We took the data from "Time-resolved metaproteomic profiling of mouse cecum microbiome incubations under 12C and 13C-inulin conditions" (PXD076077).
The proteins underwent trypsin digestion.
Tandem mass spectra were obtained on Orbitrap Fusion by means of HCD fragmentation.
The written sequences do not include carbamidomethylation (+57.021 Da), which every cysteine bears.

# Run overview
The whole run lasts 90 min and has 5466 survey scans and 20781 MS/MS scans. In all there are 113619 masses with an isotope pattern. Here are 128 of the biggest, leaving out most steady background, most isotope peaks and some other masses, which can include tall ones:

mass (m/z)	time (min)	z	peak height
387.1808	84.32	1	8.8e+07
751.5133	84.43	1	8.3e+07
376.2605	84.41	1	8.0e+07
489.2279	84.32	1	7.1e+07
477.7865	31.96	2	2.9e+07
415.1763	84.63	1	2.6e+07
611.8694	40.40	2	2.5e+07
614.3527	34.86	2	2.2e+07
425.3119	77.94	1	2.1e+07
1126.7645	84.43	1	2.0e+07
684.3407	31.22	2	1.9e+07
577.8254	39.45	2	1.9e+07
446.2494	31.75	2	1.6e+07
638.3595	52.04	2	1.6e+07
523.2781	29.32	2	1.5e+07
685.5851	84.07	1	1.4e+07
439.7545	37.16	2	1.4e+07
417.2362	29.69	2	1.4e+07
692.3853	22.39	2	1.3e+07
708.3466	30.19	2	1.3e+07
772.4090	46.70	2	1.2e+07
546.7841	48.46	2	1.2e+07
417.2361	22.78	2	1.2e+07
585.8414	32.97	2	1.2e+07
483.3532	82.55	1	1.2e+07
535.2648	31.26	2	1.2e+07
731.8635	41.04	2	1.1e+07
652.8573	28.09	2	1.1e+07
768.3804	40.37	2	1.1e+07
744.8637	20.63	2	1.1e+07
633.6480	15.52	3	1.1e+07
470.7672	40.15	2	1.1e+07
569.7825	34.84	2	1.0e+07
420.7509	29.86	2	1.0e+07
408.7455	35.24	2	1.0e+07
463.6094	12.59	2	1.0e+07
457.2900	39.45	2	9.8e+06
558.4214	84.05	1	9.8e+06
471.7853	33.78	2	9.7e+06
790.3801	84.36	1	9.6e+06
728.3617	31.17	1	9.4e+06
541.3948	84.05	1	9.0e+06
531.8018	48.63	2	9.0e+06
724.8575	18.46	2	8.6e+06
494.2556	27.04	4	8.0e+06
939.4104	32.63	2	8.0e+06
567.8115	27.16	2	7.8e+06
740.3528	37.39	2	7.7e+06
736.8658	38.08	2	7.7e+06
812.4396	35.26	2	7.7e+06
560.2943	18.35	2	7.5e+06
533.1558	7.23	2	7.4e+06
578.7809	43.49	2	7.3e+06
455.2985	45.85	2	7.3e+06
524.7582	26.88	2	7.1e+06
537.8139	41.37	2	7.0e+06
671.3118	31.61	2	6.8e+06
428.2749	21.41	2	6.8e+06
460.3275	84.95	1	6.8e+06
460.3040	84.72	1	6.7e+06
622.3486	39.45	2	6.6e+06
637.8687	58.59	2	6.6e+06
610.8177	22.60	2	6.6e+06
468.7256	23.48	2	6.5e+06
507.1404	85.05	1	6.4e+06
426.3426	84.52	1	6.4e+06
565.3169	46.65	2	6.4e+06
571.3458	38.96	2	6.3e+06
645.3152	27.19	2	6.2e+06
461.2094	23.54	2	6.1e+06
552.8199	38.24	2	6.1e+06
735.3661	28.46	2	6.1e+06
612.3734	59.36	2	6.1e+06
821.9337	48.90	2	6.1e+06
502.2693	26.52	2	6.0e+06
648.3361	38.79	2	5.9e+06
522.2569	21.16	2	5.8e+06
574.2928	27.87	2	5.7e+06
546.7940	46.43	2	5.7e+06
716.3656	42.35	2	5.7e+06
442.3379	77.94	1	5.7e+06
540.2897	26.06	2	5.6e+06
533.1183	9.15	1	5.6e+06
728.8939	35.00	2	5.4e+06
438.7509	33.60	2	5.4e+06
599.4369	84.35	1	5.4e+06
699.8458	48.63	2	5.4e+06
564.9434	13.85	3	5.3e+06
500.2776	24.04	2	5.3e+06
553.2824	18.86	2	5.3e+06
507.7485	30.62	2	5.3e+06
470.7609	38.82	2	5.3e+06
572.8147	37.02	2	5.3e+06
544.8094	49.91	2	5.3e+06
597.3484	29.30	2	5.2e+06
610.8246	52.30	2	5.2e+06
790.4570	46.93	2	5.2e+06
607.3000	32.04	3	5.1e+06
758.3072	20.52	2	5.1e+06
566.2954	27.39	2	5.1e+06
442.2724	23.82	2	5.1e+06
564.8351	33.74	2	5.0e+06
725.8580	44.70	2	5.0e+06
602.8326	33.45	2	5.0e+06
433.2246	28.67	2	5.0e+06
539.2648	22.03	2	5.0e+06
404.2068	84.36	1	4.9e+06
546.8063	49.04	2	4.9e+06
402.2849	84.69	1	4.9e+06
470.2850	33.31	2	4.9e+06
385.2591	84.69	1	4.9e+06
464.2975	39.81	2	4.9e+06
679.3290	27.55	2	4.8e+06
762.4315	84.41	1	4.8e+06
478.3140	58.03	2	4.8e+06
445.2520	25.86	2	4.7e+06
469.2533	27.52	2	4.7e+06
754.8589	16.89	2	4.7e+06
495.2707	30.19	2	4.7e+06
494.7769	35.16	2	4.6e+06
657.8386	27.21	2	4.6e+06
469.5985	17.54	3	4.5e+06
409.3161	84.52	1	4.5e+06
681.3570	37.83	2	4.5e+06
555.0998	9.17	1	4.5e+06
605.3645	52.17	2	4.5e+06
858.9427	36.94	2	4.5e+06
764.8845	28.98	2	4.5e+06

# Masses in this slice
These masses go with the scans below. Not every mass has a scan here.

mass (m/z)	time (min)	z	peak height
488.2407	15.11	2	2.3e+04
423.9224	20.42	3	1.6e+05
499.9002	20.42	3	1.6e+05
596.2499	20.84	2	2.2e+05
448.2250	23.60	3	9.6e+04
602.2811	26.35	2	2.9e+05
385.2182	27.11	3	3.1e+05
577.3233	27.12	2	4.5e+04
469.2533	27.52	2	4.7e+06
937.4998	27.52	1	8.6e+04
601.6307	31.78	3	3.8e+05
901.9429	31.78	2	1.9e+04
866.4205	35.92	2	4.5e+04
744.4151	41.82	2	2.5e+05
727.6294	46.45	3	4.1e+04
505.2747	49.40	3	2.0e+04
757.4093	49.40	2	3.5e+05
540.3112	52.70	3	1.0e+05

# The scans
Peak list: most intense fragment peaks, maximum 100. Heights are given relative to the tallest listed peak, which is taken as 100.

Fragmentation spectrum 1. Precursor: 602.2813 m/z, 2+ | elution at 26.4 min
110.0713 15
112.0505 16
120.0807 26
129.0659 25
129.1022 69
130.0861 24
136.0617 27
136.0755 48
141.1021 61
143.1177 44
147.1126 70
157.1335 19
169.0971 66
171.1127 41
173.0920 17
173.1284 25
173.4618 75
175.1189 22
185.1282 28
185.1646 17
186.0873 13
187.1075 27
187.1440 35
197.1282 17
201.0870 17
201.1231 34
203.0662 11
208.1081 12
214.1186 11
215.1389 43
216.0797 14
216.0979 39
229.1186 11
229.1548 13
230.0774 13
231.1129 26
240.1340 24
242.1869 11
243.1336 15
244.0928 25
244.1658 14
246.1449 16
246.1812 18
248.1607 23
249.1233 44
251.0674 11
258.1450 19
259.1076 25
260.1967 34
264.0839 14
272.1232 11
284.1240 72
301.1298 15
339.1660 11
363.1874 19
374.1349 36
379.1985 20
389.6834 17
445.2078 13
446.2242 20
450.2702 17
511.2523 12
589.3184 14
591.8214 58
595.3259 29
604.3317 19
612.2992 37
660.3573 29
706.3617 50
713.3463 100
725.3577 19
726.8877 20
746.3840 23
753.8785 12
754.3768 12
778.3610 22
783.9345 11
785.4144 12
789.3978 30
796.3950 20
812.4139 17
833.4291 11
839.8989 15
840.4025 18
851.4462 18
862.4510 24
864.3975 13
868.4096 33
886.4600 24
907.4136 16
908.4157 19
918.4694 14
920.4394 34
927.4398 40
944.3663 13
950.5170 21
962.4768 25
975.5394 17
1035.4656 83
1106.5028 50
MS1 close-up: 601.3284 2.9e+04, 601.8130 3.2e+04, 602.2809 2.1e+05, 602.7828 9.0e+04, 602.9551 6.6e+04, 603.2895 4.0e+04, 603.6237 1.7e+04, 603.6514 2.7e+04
Interpreted peaks: 147.11 y1 | 260.20 y2 | 589.32 y5 | 660.36 y6 | 789.40 y7 | 920.44 y8 | 1035.47 y9 | 1106.50 y10 | 169.10 b2 | 284.12 b3 | 944.37 b9 | 129.10 y1-H2O | 130.09 y1-NH3 | 242.19 y2-H2O | 141.10 a2 | 272.12 int. EAA
Possible sequences:
- PADMEAAEELK [almost certain, 99%]

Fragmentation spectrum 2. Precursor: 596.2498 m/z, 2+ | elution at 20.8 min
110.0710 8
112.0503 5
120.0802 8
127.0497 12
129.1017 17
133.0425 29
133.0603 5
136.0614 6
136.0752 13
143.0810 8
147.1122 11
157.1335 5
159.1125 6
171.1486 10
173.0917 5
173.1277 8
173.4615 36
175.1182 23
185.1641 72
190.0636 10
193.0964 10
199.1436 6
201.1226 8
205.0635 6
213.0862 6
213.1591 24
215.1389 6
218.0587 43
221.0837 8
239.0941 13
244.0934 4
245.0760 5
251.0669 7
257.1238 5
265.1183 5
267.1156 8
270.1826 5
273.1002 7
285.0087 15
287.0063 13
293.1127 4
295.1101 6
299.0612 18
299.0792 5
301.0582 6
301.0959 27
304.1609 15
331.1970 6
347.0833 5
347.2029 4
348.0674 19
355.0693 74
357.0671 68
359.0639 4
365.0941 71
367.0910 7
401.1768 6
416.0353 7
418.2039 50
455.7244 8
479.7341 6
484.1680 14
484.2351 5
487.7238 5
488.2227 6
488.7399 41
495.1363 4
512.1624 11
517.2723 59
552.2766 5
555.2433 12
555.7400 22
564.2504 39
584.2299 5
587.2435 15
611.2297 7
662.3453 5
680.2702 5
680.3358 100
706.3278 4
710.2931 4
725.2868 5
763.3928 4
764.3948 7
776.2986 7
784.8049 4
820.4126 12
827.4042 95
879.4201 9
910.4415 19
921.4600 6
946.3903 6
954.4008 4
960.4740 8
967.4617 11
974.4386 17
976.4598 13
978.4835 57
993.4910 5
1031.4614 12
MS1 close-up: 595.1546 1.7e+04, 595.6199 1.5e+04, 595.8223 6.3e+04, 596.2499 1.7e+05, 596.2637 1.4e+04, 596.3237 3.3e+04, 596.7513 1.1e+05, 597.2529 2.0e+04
Interpreted peaks: 175.12 y1 | 304.16 y2 | 418.20 y3 | 517.27 y4 | 680.34 y5 | 827.40 y6 | 974.44 y7 | 487.72 y7++ | 1031.46 y8 | 218.06 b2 | 365.09 b3 | 512.16 b4 | 401.18 y3-NH3 | 910.44 y7-CH4SO | 455.72 y7-CH4SO++ | 967.46 y8-CH4SO | 301.10 b3-CH4SO | 347.08 b3-H2O | 611.23 b5-CH4SO | 710.29 b6-CH4SO | 133.04 a1 | 190.06 a2 | 484.17 a4 | 564.25 prec-CH4SO++ | 587.24 prec-H2O++ | 120.08 F immonium | 136.08 Y immonium
Possible sequences:
- CGM[Oxidation]FYVNER [almost certain, 99%]
Looks chimeric with: VIGTGTSLDTAR, 2+, precursor 595.82. Ions: 213.16 b2 | 270.18 b3 | 347.20 y3 | 662.35 y6 | 763.39 y7 | 820.41 y8 | 921.46 y9 | 978.48 y10

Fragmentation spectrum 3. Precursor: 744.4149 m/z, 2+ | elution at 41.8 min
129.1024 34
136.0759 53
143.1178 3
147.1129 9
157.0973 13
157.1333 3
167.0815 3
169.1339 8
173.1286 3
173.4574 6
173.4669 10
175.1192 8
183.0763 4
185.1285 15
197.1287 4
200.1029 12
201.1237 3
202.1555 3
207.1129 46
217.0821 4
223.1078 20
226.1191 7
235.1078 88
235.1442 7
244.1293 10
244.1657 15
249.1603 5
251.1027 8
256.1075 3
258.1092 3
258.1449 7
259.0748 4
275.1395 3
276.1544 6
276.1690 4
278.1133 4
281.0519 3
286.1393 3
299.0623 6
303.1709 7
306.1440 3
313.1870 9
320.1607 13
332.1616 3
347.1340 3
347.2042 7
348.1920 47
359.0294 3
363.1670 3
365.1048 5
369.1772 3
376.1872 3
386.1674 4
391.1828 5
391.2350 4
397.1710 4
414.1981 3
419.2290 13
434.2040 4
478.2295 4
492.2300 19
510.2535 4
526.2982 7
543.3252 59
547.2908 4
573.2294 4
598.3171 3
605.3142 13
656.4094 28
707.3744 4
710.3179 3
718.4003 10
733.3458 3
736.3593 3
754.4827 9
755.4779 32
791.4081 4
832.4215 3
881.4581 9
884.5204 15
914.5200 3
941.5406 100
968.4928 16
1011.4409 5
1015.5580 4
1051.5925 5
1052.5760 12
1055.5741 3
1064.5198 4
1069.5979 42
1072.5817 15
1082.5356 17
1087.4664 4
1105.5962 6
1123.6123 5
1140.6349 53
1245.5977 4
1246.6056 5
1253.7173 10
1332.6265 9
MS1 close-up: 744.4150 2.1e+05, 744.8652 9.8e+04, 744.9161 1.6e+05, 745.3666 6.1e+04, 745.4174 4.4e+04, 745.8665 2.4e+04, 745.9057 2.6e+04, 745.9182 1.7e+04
Interpreted peaks: 175.12 y1 | 276.17 y2 | 347.20 y3 | 543.33 y5 | 656.41 y6 | 755.48 y7 | 884.52 y8 | 941.54 y9 | 1069.60 y10 | 1140.63 y11 | 1253.72 y12 | 235.11 b2 | 348.19 b3 | 419.23 b4 | 547.29 b5 | 733.35 b7 | 832.42 b8 | 526.30 y5-NH3 | 1051.59 y10-H2O | 1052.58 y10-NH3 | 1123.61 b11-H2O | 207.11 a2 | 391.24 a4 | 157.13 int. IA-CO | 169.13 int. PV-CO | 185.13 int. IA | 197.13 int. PV | 200.10 int. AQ | 286.14 int. GEV | 313.19 int. IAQ | 386.17 int. AQGE | 414.20 int. QGEV | 136.08 Y immonium
Possible sequences:
- AYIAQGEVLPVATR [almost certain, 99%]

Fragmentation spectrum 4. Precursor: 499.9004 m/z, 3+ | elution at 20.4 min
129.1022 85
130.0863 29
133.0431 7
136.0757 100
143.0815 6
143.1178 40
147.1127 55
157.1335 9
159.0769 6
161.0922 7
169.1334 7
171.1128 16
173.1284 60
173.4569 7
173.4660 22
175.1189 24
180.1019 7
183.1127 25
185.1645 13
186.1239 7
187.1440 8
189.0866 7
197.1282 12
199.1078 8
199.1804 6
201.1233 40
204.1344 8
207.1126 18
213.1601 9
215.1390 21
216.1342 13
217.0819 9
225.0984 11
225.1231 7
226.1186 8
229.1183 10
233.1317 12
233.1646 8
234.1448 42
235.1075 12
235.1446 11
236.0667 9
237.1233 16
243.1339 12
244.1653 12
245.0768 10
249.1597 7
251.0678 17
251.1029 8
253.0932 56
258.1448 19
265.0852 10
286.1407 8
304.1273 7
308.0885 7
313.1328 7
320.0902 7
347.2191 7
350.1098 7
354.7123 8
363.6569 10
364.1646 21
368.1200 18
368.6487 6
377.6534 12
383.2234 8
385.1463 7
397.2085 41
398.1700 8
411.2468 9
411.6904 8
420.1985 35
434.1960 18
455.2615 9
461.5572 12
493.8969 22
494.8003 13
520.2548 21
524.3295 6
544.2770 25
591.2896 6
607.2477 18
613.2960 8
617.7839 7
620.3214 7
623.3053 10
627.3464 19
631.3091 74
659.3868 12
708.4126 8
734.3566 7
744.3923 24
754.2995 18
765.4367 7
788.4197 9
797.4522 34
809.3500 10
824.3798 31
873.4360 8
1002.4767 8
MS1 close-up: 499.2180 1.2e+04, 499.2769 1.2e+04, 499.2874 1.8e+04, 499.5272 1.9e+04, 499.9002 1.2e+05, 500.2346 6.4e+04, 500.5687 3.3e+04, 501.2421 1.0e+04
Interpreted peaks: 147.11 y1 | 234.14 y2 | 397.21 y3 | 199.11 y3++ | 544.28 y4 | 631.31 y5 | 744.39 y6 | 873.44 y7 | 1002.48 y8 | 623.31 y10++ | 461.56 y11+++ | 253.09 b2 | 368.12 b3 | 313.13 b5++ | 754.30 b6 | 377.65 b6++ | 434.20 b7++ | 129.10 y1-H2O | 130.09 y1-NH3 | 216.13 y2-H2O | 613.30 y5-H2O | 350.11 b3-H2O | 607.25 b5-H2O | 304.13 b5-H2O++ | 368.65 b6-H2O++ | 225.10 a2 | 493.90 prec-H2O+++ | 398.17 int. SFY | 136.08 Y immonium
Possible sequences:
- DHDKEELSFYSK [almost certain, 99%]

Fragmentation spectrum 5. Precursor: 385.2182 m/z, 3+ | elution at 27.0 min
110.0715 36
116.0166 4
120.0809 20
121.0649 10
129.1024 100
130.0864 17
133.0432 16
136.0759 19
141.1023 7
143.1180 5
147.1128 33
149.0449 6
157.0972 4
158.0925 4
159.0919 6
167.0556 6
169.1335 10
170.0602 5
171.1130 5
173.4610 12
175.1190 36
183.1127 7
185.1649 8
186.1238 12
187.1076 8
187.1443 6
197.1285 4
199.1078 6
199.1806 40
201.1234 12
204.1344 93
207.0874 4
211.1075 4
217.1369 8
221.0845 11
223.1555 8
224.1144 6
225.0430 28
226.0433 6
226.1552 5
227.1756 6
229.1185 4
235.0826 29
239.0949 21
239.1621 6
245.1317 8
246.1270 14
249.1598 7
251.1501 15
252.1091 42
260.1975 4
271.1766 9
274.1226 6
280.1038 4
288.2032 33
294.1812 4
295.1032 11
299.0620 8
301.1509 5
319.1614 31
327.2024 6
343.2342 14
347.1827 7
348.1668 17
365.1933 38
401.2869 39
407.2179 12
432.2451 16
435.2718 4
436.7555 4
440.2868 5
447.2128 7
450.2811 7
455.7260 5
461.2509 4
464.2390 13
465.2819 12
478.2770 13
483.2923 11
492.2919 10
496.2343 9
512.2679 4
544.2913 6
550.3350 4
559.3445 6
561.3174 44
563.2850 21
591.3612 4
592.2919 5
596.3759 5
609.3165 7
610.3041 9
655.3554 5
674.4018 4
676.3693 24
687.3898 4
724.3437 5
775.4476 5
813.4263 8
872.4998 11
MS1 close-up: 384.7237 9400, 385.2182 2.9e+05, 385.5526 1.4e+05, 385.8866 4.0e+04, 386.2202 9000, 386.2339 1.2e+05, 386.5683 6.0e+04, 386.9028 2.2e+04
Interpreted peaks: 147.11 y1 | 204.13 y2 | 319.16 y3 | 432.25 y4 | 563.29 y5 | 676.37 y6 | 813.43 y7 | 407.22 y7++ | 464.24 y8++ | 227.18 b2 | 478.28 b4 | 591.36 b5 | 129.10 y1-H2O | 130.09 y1-NH3 | 186.12 y2-H2O | 187.11 y2-NH3 | 301.15 y3-H2O | 455.73 y8-NH3++ | 512.27 y9-NH3++ | 461.25 b4-NH3 | 199.18 a2 | 450.28 a4 | 365.19 int. INH | 496.23 int. NHLM | 110.07 H immonium
Possible sequences:
- LINHLMIDGK [almost certain, 99%]

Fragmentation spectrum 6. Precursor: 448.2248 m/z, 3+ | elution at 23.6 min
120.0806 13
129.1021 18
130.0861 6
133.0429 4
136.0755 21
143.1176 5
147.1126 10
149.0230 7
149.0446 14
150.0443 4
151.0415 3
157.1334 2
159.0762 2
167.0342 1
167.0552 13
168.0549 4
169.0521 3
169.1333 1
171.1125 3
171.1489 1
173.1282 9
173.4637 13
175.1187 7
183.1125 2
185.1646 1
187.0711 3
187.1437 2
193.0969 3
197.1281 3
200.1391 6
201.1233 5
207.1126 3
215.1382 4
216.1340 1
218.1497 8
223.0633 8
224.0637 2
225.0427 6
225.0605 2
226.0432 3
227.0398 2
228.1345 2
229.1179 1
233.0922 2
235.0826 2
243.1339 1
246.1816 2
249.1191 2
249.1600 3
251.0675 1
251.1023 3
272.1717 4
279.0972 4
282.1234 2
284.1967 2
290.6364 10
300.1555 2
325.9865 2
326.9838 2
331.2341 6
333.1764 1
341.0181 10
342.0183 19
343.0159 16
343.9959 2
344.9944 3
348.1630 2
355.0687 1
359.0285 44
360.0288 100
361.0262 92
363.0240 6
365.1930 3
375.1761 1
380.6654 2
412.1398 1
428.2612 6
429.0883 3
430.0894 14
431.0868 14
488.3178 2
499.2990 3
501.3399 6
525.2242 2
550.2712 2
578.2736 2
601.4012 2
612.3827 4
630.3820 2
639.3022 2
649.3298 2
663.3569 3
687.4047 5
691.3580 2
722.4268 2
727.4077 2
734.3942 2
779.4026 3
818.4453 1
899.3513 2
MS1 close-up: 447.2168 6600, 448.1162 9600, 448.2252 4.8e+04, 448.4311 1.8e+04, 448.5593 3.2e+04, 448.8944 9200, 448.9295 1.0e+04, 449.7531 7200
Interpreted peaks: 147.11 y1 | 218.15 y2 | 331.23 y3 | 501.34 y5 | 630.38 y6 | 687.40 y7 | 818.45 y8 | 228.13 b2 | 365.19 b3 | 525.22 b4 | 899.35 b8 | 129.10 y1-H2O | 130.09 y1-NH3 | 201.12 y2-NH3 | 348.16 b3-NH3 | 200.14 a2 | 133.04 C(cam) immonium
Possible sequences:
- LNHCMGEGLLAK [highly likely, 90%]

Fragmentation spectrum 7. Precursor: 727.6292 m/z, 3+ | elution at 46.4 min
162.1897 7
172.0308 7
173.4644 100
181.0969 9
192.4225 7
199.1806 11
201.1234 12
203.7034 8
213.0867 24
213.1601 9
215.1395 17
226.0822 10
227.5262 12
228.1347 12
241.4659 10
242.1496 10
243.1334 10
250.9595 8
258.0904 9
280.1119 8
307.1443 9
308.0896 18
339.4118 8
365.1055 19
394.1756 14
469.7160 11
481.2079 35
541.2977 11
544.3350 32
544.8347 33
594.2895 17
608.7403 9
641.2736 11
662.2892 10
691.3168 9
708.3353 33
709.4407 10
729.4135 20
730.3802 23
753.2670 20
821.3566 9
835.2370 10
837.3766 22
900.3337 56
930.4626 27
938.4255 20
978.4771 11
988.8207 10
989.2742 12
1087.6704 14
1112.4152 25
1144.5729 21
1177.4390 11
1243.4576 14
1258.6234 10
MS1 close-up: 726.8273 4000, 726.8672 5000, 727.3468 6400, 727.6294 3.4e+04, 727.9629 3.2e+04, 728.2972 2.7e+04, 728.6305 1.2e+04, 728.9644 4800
Interpreted peaks: 307.14 y2 | 394.18 y3 | 481.21 y4 | 594.29 y5 | 708.34 y6 | 837.38 y7 | 938.43 y8 | 469.72 y8++ | 641.27 y11++ | 753.27 b5 | 900.33 b6 | 1112.42 b8 | 1243.46 b9
Possible sequences:
- YCEHYFPDMTENLSSCK [almost certain, 99%]

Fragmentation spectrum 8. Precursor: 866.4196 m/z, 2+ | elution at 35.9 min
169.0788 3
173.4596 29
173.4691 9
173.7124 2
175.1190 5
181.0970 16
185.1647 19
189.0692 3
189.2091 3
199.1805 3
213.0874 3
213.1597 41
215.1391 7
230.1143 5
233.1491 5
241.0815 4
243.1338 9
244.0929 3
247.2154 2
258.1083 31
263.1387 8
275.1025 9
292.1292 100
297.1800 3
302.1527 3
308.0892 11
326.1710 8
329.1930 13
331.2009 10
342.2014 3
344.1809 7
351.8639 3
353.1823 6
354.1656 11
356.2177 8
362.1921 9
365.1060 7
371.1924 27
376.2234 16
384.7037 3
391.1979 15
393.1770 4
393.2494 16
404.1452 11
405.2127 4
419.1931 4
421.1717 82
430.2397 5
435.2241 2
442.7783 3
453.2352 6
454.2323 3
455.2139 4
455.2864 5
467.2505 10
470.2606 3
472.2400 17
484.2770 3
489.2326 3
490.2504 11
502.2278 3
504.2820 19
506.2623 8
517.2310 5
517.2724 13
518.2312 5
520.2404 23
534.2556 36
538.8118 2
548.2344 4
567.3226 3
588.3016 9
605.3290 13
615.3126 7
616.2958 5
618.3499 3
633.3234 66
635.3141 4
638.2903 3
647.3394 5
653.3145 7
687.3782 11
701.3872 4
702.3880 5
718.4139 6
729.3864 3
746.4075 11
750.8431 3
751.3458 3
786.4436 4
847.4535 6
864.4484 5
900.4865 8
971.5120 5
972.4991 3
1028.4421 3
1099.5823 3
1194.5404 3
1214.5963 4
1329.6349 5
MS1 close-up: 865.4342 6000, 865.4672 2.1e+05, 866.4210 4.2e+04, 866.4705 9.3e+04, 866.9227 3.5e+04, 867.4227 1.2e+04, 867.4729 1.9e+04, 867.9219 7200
Interpreted peaks: 175.12 y1 | 329.19 y3 | 430.24 y4 | 517.27 y5 | 687.38 y7 | 786.44 y8 | 900.49 y9 | 1099.58 y11 | 1214.60 y12 | 1329.63 y13 | 189.07 b2 | 302.15 b3 | 518.23 b5 | 1028.44 b10-NH3
Possible sequences:
- MGLTDDQANVAVSTPGR [highly likely, 90%]

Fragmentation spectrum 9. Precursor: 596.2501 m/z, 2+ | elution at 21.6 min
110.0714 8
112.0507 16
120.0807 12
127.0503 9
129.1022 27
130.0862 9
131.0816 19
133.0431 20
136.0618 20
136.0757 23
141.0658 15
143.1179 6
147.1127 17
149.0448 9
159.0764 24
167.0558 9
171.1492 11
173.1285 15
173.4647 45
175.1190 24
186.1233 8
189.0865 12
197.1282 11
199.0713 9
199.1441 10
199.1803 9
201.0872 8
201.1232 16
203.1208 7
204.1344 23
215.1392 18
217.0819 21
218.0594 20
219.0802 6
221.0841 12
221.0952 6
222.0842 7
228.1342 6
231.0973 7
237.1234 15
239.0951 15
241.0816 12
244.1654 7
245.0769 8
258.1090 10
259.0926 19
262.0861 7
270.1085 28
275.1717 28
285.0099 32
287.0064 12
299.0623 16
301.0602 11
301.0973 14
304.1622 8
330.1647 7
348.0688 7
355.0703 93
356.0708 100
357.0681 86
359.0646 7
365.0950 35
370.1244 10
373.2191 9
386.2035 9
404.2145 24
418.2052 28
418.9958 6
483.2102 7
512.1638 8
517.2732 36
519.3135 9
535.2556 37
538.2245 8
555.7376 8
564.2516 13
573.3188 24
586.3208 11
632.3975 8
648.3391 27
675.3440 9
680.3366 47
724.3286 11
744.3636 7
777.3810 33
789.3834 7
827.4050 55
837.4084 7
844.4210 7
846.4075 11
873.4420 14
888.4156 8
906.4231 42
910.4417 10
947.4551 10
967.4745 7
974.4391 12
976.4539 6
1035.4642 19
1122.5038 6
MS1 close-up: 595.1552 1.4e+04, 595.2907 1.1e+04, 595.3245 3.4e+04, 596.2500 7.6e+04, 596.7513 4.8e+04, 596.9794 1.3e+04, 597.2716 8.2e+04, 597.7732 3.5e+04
The same precursor as scan 2. Shared peaks include scan 2's b4, y1, y2, y3, y4, y5, y6 and y7.
Interpreted peaks: 175.12 y1 | 304.16 y2 | 418.21 y3 | 517.27 y4 | 680.34 y5 | 827.41 y6 | 974.44 y7 | 218.06 b2 | 365.10 b3 | 512.16 b4 | 910.44 y7-CH4SO | 301.10 b3-CH4SO | 133.04 a1 | 564.25 prec-CH4SO++ | 120.08 F immonium | 136.08 Y immonium
Possible sequences:
- CGM[Oxidation]FYVNER [almost certain, 99%]

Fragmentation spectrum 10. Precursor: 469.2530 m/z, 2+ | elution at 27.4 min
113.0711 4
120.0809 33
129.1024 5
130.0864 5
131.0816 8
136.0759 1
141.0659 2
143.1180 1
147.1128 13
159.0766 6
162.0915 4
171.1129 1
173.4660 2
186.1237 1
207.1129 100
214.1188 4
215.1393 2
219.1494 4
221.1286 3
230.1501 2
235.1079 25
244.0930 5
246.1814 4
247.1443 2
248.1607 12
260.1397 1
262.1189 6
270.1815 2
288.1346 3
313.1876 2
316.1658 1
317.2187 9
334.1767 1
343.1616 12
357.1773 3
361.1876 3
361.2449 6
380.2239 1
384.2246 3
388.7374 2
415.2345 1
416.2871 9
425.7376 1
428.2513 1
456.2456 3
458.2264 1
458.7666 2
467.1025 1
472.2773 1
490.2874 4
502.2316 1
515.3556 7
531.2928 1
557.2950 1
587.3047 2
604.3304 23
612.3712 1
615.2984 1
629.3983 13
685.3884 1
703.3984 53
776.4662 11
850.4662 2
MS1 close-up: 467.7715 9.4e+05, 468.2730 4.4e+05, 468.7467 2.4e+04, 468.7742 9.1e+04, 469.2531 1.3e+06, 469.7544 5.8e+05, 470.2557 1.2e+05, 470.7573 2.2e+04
Interpreted peaks: 147.11 y1 | 248.16 y2 | 361.24 y3 | 490.29 y4 | 604.33 y5 | 703.40 y6 | 850.47 y7 | 425.74 y7++ | 235.11 b2 | 334.18 b3 | 129.10 y1-H2O | 130.09 y1-NH3 | 230.15 y2-H2O | 472.28 y4-H2O | 587.30 y5-NH3 | 685.39 y6-H2O | 316.17 b3-H2O | 207.11 a2 | 186.12 int. VN-CO | 214.12 int. VN | 215.14 int. IT | 219.15 int. FV-CO | 244.09 int. NE | 247.14 int. FV | 343.16 int. VNE | 357.18 int. NEI | 361.19 int. FVN | 456.25 int. VNEI | 458.23 int. NEIT | 120.08 F immonium
Possible sequences:
- SFVNEITK [almost certain, 99%]

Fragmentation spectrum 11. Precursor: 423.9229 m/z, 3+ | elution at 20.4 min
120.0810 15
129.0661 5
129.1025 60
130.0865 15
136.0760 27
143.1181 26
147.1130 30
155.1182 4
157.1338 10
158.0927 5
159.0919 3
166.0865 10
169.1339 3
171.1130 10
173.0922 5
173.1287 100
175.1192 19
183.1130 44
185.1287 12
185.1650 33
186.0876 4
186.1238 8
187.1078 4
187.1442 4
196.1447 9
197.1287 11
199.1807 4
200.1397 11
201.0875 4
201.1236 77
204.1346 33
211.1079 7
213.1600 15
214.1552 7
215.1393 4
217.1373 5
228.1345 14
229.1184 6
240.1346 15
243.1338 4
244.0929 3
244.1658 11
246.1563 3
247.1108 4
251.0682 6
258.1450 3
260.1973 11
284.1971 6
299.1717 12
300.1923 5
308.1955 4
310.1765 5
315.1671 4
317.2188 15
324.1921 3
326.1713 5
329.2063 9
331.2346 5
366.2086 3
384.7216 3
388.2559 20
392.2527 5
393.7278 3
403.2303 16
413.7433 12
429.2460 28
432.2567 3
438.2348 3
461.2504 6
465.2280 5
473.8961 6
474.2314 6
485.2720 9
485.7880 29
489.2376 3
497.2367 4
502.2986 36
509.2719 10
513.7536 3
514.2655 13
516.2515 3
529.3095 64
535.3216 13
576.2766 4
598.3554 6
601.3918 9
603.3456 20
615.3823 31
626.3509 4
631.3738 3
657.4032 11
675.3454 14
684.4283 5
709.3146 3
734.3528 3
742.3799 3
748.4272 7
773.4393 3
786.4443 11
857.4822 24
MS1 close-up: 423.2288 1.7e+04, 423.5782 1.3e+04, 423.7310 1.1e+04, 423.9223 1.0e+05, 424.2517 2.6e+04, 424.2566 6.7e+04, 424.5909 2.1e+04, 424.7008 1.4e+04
Interpreted peaks: 246.16 y2 | 432.26 y4 | 529.31 y5 | 657.40 y6 | 329.21 y6++ | 786.44 y7 | 393.73 y7++ | 857.48 y8 | 429.25 y8++ | 485.79 y9++ | 324.19 y9+++ | 535.32 y10++ | 201.12 b2 | 300.19 b3 | 384.72 y7-H2O++ | 183.11 b2-H2O | 173.13 a2 | 284.20 int. VIA
Possible sequences:
- SLVIAEKPSVGR[Methyl] [less likely, 30%]

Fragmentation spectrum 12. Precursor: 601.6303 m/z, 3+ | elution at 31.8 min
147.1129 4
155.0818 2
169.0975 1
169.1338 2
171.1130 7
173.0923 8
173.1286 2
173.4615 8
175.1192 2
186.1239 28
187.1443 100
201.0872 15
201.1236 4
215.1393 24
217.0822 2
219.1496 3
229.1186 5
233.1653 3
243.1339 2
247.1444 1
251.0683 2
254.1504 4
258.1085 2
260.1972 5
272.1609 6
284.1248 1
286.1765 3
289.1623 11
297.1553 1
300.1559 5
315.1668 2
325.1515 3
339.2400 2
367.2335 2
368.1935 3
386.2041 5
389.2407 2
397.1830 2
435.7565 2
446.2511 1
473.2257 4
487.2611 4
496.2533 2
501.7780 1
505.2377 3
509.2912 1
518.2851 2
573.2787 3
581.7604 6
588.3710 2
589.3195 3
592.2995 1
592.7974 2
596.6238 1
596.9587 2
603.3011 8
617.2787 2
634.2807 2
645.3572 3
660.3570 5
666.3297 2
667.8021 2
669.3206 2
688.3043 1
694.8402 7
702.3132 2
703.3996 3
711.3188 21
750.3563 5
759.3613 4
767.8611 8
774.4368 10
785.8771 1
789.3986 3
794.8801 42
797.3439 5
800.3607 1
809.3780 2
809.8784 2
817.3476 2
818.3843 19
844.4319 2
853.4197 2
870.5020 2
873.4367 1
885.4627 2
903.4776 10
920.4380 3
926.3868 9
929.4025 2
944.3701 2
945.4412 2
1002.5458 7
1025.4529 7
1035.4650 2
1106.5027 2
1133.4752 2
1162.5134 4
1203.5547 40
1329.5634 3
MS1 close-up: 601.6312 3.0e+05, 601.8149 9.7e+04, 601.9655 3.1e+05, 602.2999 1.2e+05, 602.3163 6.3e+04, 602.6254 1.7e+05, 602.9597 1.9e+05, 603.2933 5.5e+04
Compared with scan 1, the neutral mass is about 599.32 Da heavier. Shared peaks include that scan's y1, y2, y5, y6, y7, y8, y9 and y10.
Interpreted peaks: 147.11 y1 | 260.20 y2 | 389.24 y3 | 518.29 y4 | 589.32 y5 | 660.36 y6 | 789.40 y7 | 920.44 y8 | 1035.47 y9 | 1106.50 y10 | 1203.55 y11 | 666.33 y12++ | 694.84 y13++ | 759.36 y14++ | 794.88 y15++ | 215.14 b2 | 286.18 b3 | 750.36 y14-H2O++ | 785.88 y15-H2O++ | 187.14 a2 | 169.10 int. PA | 173.09 int. AE-CO | 186.12 int. GK | 201.09 int. AE | 243.13 int. EL | 258.11 int. AEG | 284.12 int. PAD | 297.16 int. EGK-H2O | 315.17 int. EGK | 386.20 int. AEGK
Possible sequences:
- TIAEGKPADMEAAEELK [almost certain, 99%]

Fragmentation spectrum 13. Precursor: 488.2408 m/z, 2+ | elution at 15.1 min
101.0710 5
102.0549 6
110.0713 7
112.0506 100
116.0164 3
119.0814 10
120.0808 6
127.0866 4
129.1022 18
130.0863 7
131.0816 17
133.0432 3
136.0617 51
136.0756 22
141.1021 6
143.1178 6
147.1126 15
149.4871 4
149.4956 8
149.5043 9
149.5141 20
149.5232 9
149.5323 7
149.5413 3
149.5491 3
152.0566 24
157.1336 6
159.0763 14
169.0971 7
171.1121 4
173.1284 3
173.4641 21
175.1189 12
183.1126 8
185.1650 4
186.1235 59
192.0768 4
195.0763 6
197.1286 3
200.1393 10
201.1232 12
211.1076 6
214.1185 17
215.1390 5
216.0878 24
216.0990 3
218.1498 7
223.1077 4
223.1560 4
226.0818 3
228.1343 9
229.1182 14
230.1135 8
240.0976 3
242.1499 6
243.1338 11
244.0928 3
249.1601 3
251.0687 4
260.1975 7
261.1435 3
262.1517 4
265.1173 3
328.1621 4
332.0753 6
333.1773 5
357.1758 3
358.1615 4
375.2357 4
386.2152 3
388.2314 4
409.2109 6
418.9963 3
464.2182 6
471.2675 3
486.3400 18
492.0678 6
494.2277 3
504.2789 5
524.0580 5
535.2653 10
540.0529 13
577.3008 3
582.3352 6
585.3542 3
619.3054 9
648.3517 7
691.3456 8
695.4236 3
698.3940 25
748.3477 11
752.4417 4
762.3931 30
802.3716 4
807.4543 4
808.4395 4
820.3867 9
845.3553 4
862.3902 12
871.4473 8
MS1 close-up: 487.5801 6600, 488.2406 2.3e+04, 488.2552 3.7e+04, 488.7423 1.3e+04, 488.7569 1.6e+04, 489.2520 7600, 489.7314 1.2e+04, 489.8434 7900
Interpreted peaks: 175.12 y1 | 262.15 y2 | 375.24 y3 | 504.28 y4 | 619.31 y5 | 748.35 y6 | 862.39 y7 | 228.13 b2 | 357.18 b3 | 211.11 b2-NH3 | 200.14 a2 | 102.05 E immonium
Possible sequences:
- LNEDELSR [about even, 45%]
- LNEDEISR [about even, 45%]
Leucine and isoleucine cannot be told apart here.

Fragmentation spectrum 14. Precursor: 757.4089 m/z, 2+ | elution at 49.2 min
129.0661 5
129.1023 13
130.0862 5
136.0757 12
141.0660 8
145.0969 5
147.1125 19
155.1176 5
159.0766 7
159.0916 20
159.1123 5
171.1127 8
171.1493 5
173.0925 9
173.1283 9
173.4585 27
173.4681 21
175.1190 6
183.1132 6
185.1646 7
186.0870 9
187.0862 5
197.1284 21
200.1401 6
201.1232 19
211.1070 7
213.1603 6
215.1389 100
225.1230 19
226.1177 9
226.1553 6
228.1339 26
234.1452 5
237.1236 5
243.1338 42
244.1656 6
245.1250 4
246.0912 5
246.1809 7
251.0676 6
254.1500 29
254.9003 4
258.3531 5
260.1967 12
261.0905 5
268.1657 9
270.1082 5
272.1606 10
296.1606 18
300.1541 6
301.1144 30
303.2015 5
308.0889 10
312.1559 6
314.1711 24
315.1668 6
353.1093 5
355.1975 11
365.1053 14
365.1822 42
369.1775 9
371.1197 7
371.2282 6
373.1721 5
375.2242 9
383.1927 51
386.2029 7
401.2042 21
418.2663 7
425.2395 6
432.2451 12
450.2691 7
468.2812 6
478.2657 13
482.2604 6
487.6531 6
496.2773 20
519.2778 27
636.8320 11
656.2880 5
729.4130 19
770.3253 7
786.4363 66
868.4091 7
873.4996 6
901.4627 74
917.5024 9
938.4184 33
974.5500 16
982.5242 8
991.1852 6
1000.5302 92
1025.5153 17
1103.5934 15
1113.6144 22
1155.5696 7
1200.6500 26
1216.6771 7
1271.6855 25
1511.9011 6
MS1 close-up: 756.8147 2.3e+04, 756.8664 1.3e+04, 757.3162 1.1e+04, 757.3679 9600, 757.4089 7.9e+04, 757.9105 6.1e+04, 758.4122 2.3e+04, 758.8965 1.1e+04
Interpreted peaks: 147.11 y1 | 246.18 y2 | 375.22 y3 | 432.25 y4 | 519.28 y5 | 729.41 y7 | 786.44 y8 | 901.46 y9 | 1000.53 y10 | 1113.61 y11 | 1200.65 y12 | 1271.69 y13 | 243.13 b2 | 314.17 b3 | 401.20 b4 | 129.10 y1-H2O | 130.09 y1-NH3 | 982.52 y10-H2O | 225.12 b2-H2O | 296.16 b3-H2O | 383.19 b4-H2O | 496.28 b5-H2O | 215.14 a2 | 141.07 int. AS-H2O | 159.08 int. AS | 173.13 int. SI-CO | 183.11 int. SI-H2O | 185.16 int. IV-CO | 201.12 int. SI | 213.16 int. IV | 254.15 int. IAS-H2O | 268.17 int. GPI | 270.11 int. DGP | 272.16 int. IAS | 355.20 int. GPIS | 369.18 int. VDGP | 371.23 int. ASIV | 373.17 int. SGEV
Possible sequences:
- EIASIVDGPISGEVK [almost certain, 99%]

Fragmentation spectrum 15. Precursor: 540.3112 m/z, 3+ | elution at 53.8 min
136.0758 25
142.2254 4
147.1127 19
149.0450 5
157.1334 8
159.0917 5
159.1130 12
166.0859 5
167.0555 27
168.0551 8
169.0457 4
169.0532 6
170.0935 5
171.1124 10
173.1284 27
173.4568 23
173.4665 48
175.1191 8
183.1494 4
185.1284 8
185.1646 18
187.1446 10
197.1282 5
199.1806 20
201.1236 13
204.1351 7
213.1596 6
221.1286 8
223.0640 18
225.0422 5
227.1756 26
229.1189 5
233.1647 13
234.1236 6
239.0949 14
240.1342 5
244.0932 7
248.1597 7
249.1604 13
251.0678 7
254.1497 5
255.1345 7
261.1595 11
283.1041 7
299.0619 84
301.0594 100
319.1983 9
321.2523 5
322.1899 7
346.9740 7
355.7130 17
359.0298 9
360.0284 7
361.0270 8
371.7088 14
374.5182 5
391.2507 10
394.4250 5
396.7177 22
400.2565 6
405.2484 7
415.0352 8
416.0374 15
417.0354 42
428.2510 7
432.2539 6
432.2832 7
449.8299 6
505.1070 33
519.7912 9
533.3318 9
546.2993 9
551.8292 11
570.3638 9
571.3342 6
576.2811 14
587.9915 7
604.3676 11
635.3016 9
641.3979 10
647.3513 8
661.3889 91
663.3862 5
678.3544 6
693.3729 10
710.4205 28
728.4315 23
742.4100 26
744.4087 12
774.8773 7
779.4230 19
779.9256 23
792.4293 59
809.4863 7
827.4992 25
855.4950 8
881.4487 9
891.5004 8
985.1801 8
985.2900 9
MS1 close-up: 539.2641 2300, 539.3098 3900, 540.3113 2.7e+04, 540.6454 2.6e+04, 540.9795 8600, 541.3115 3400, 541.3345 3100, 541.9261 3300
Interpreted peaks: 147.11 y1 | 248.16 y2 | 319.20 y3 | 432.28 y4 | 533.33 y5 | 604.37 y6 | 661.39 y7 | 792.43 y8 | 396.72 y8++ | 891.50 y9 | 570.36 b6 | 641.40 b7 | 728.43 b8 | 827.50 b9 | 322.19 y7-H2O++ | 744.41 y16-H2O++ | 710.42 b8-H2O | 355.71 b8-H2O++ | 809.49 b9-H2O | 405.25 b9-H2O++
Possible sequences:
- LKGASLASVMGATLATK [almost certain, 99%]

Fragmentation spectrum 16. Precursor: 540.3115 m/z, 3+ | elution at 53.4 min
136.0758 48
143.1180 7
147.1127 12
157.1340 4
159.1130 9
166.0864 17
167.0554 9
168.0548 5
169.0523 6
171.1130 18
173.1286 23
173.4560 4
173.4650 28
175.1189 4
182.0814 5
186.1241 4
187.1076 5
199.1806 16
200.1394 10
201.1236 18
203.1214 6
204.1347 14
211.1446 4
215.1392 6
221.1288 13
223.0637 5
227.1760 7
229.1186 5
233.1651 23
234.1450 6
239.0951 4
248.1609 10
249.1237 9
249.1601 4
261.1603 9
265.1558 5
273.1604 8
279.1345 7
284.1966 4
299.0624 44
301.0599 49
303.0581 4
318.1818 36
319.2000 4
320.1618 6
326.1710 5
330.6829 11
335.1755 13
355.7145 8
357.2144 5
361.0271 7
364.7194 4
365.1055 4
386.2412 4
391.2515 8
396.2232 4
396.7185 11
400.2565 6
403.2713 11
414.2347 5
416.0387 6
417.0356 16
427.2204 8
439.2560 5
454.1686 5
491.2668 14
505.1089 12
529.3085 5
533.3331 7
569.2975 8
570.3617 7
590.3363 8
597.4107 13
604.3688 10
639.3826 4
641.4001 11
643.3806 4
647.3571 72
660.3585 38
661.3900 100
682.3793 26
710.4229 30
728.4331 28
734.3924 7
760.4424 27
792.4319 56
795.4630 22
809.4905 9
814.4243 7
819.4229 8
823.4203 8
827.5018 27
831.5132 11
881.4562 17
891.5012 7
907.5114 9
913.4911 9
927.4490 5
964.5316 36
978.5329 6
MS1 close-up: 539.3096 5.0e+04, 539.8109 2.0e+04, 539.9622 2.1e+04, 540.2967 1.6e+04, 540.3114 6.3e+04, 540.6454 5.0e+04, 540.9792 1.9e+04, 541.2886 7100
Same precursor as scan 15 and at about the same time. Recurring here: scan 15's y2, y3, y5, y6, y7, y8, y8++ and y9.
Interpreted peaks: 147.11 y1 | 248.16 y2 | 319.20 y3 | 533.33 y5 | 604.37 y6 | 661.39 y7 | 792.43 y8 | 396.72 y8++ | 891.50 y9 | 978.53 y10 | 570.36 b6 | 641.40 b7 | 728.43 b8 | 364.72 b8++ | 827.50 b9 | 643.38 y7-H2O | 710.42 b8-H2O | 355.71 b8-H2O++ | 809.49 b9-H2O | 357.21 int. ATLA
Possible sequences:
- LKGASLASVMGATLATK [almost certain, 99%]

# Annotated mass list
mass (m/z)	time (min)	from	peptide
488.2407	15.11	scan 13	LNEDELSR (I or L uncertain)
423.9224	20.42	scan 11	SLVIAEKPSVGR[Methyl] (only a guess)
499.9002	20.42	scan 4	DHDKEELSFYSK
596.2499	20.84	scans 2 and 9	CGM[Oxidation]FYVNER
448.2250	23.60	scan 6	LNHCMGEGLLAK
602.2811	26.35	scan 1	PADMEAAEELK
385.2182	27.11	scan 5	LINHLMIDGK
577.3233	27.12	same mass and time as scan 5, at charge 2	LINHLMIDGK
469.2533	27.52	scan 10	SFVNEITK
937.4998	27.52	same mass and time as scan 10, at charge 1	SFVNEITK
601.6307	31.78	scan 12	TIAEGKPADMEAAEELK
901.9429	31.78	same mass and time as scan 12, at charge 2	TIAEGKPADMEAAEELK
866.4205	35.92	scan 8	MGLTDDQANVAVSTPGR
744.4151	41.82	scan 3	AYIAQGEVLPVATR
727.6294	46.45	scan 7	YCEHYFPDMTENLSSCK
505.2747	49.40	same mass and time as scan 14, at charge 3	EIASIVDGPISGEVK
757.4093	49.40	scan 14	EIASIVDGPISGEVK
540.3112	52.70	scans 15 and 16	LKGASLASVMGATLATK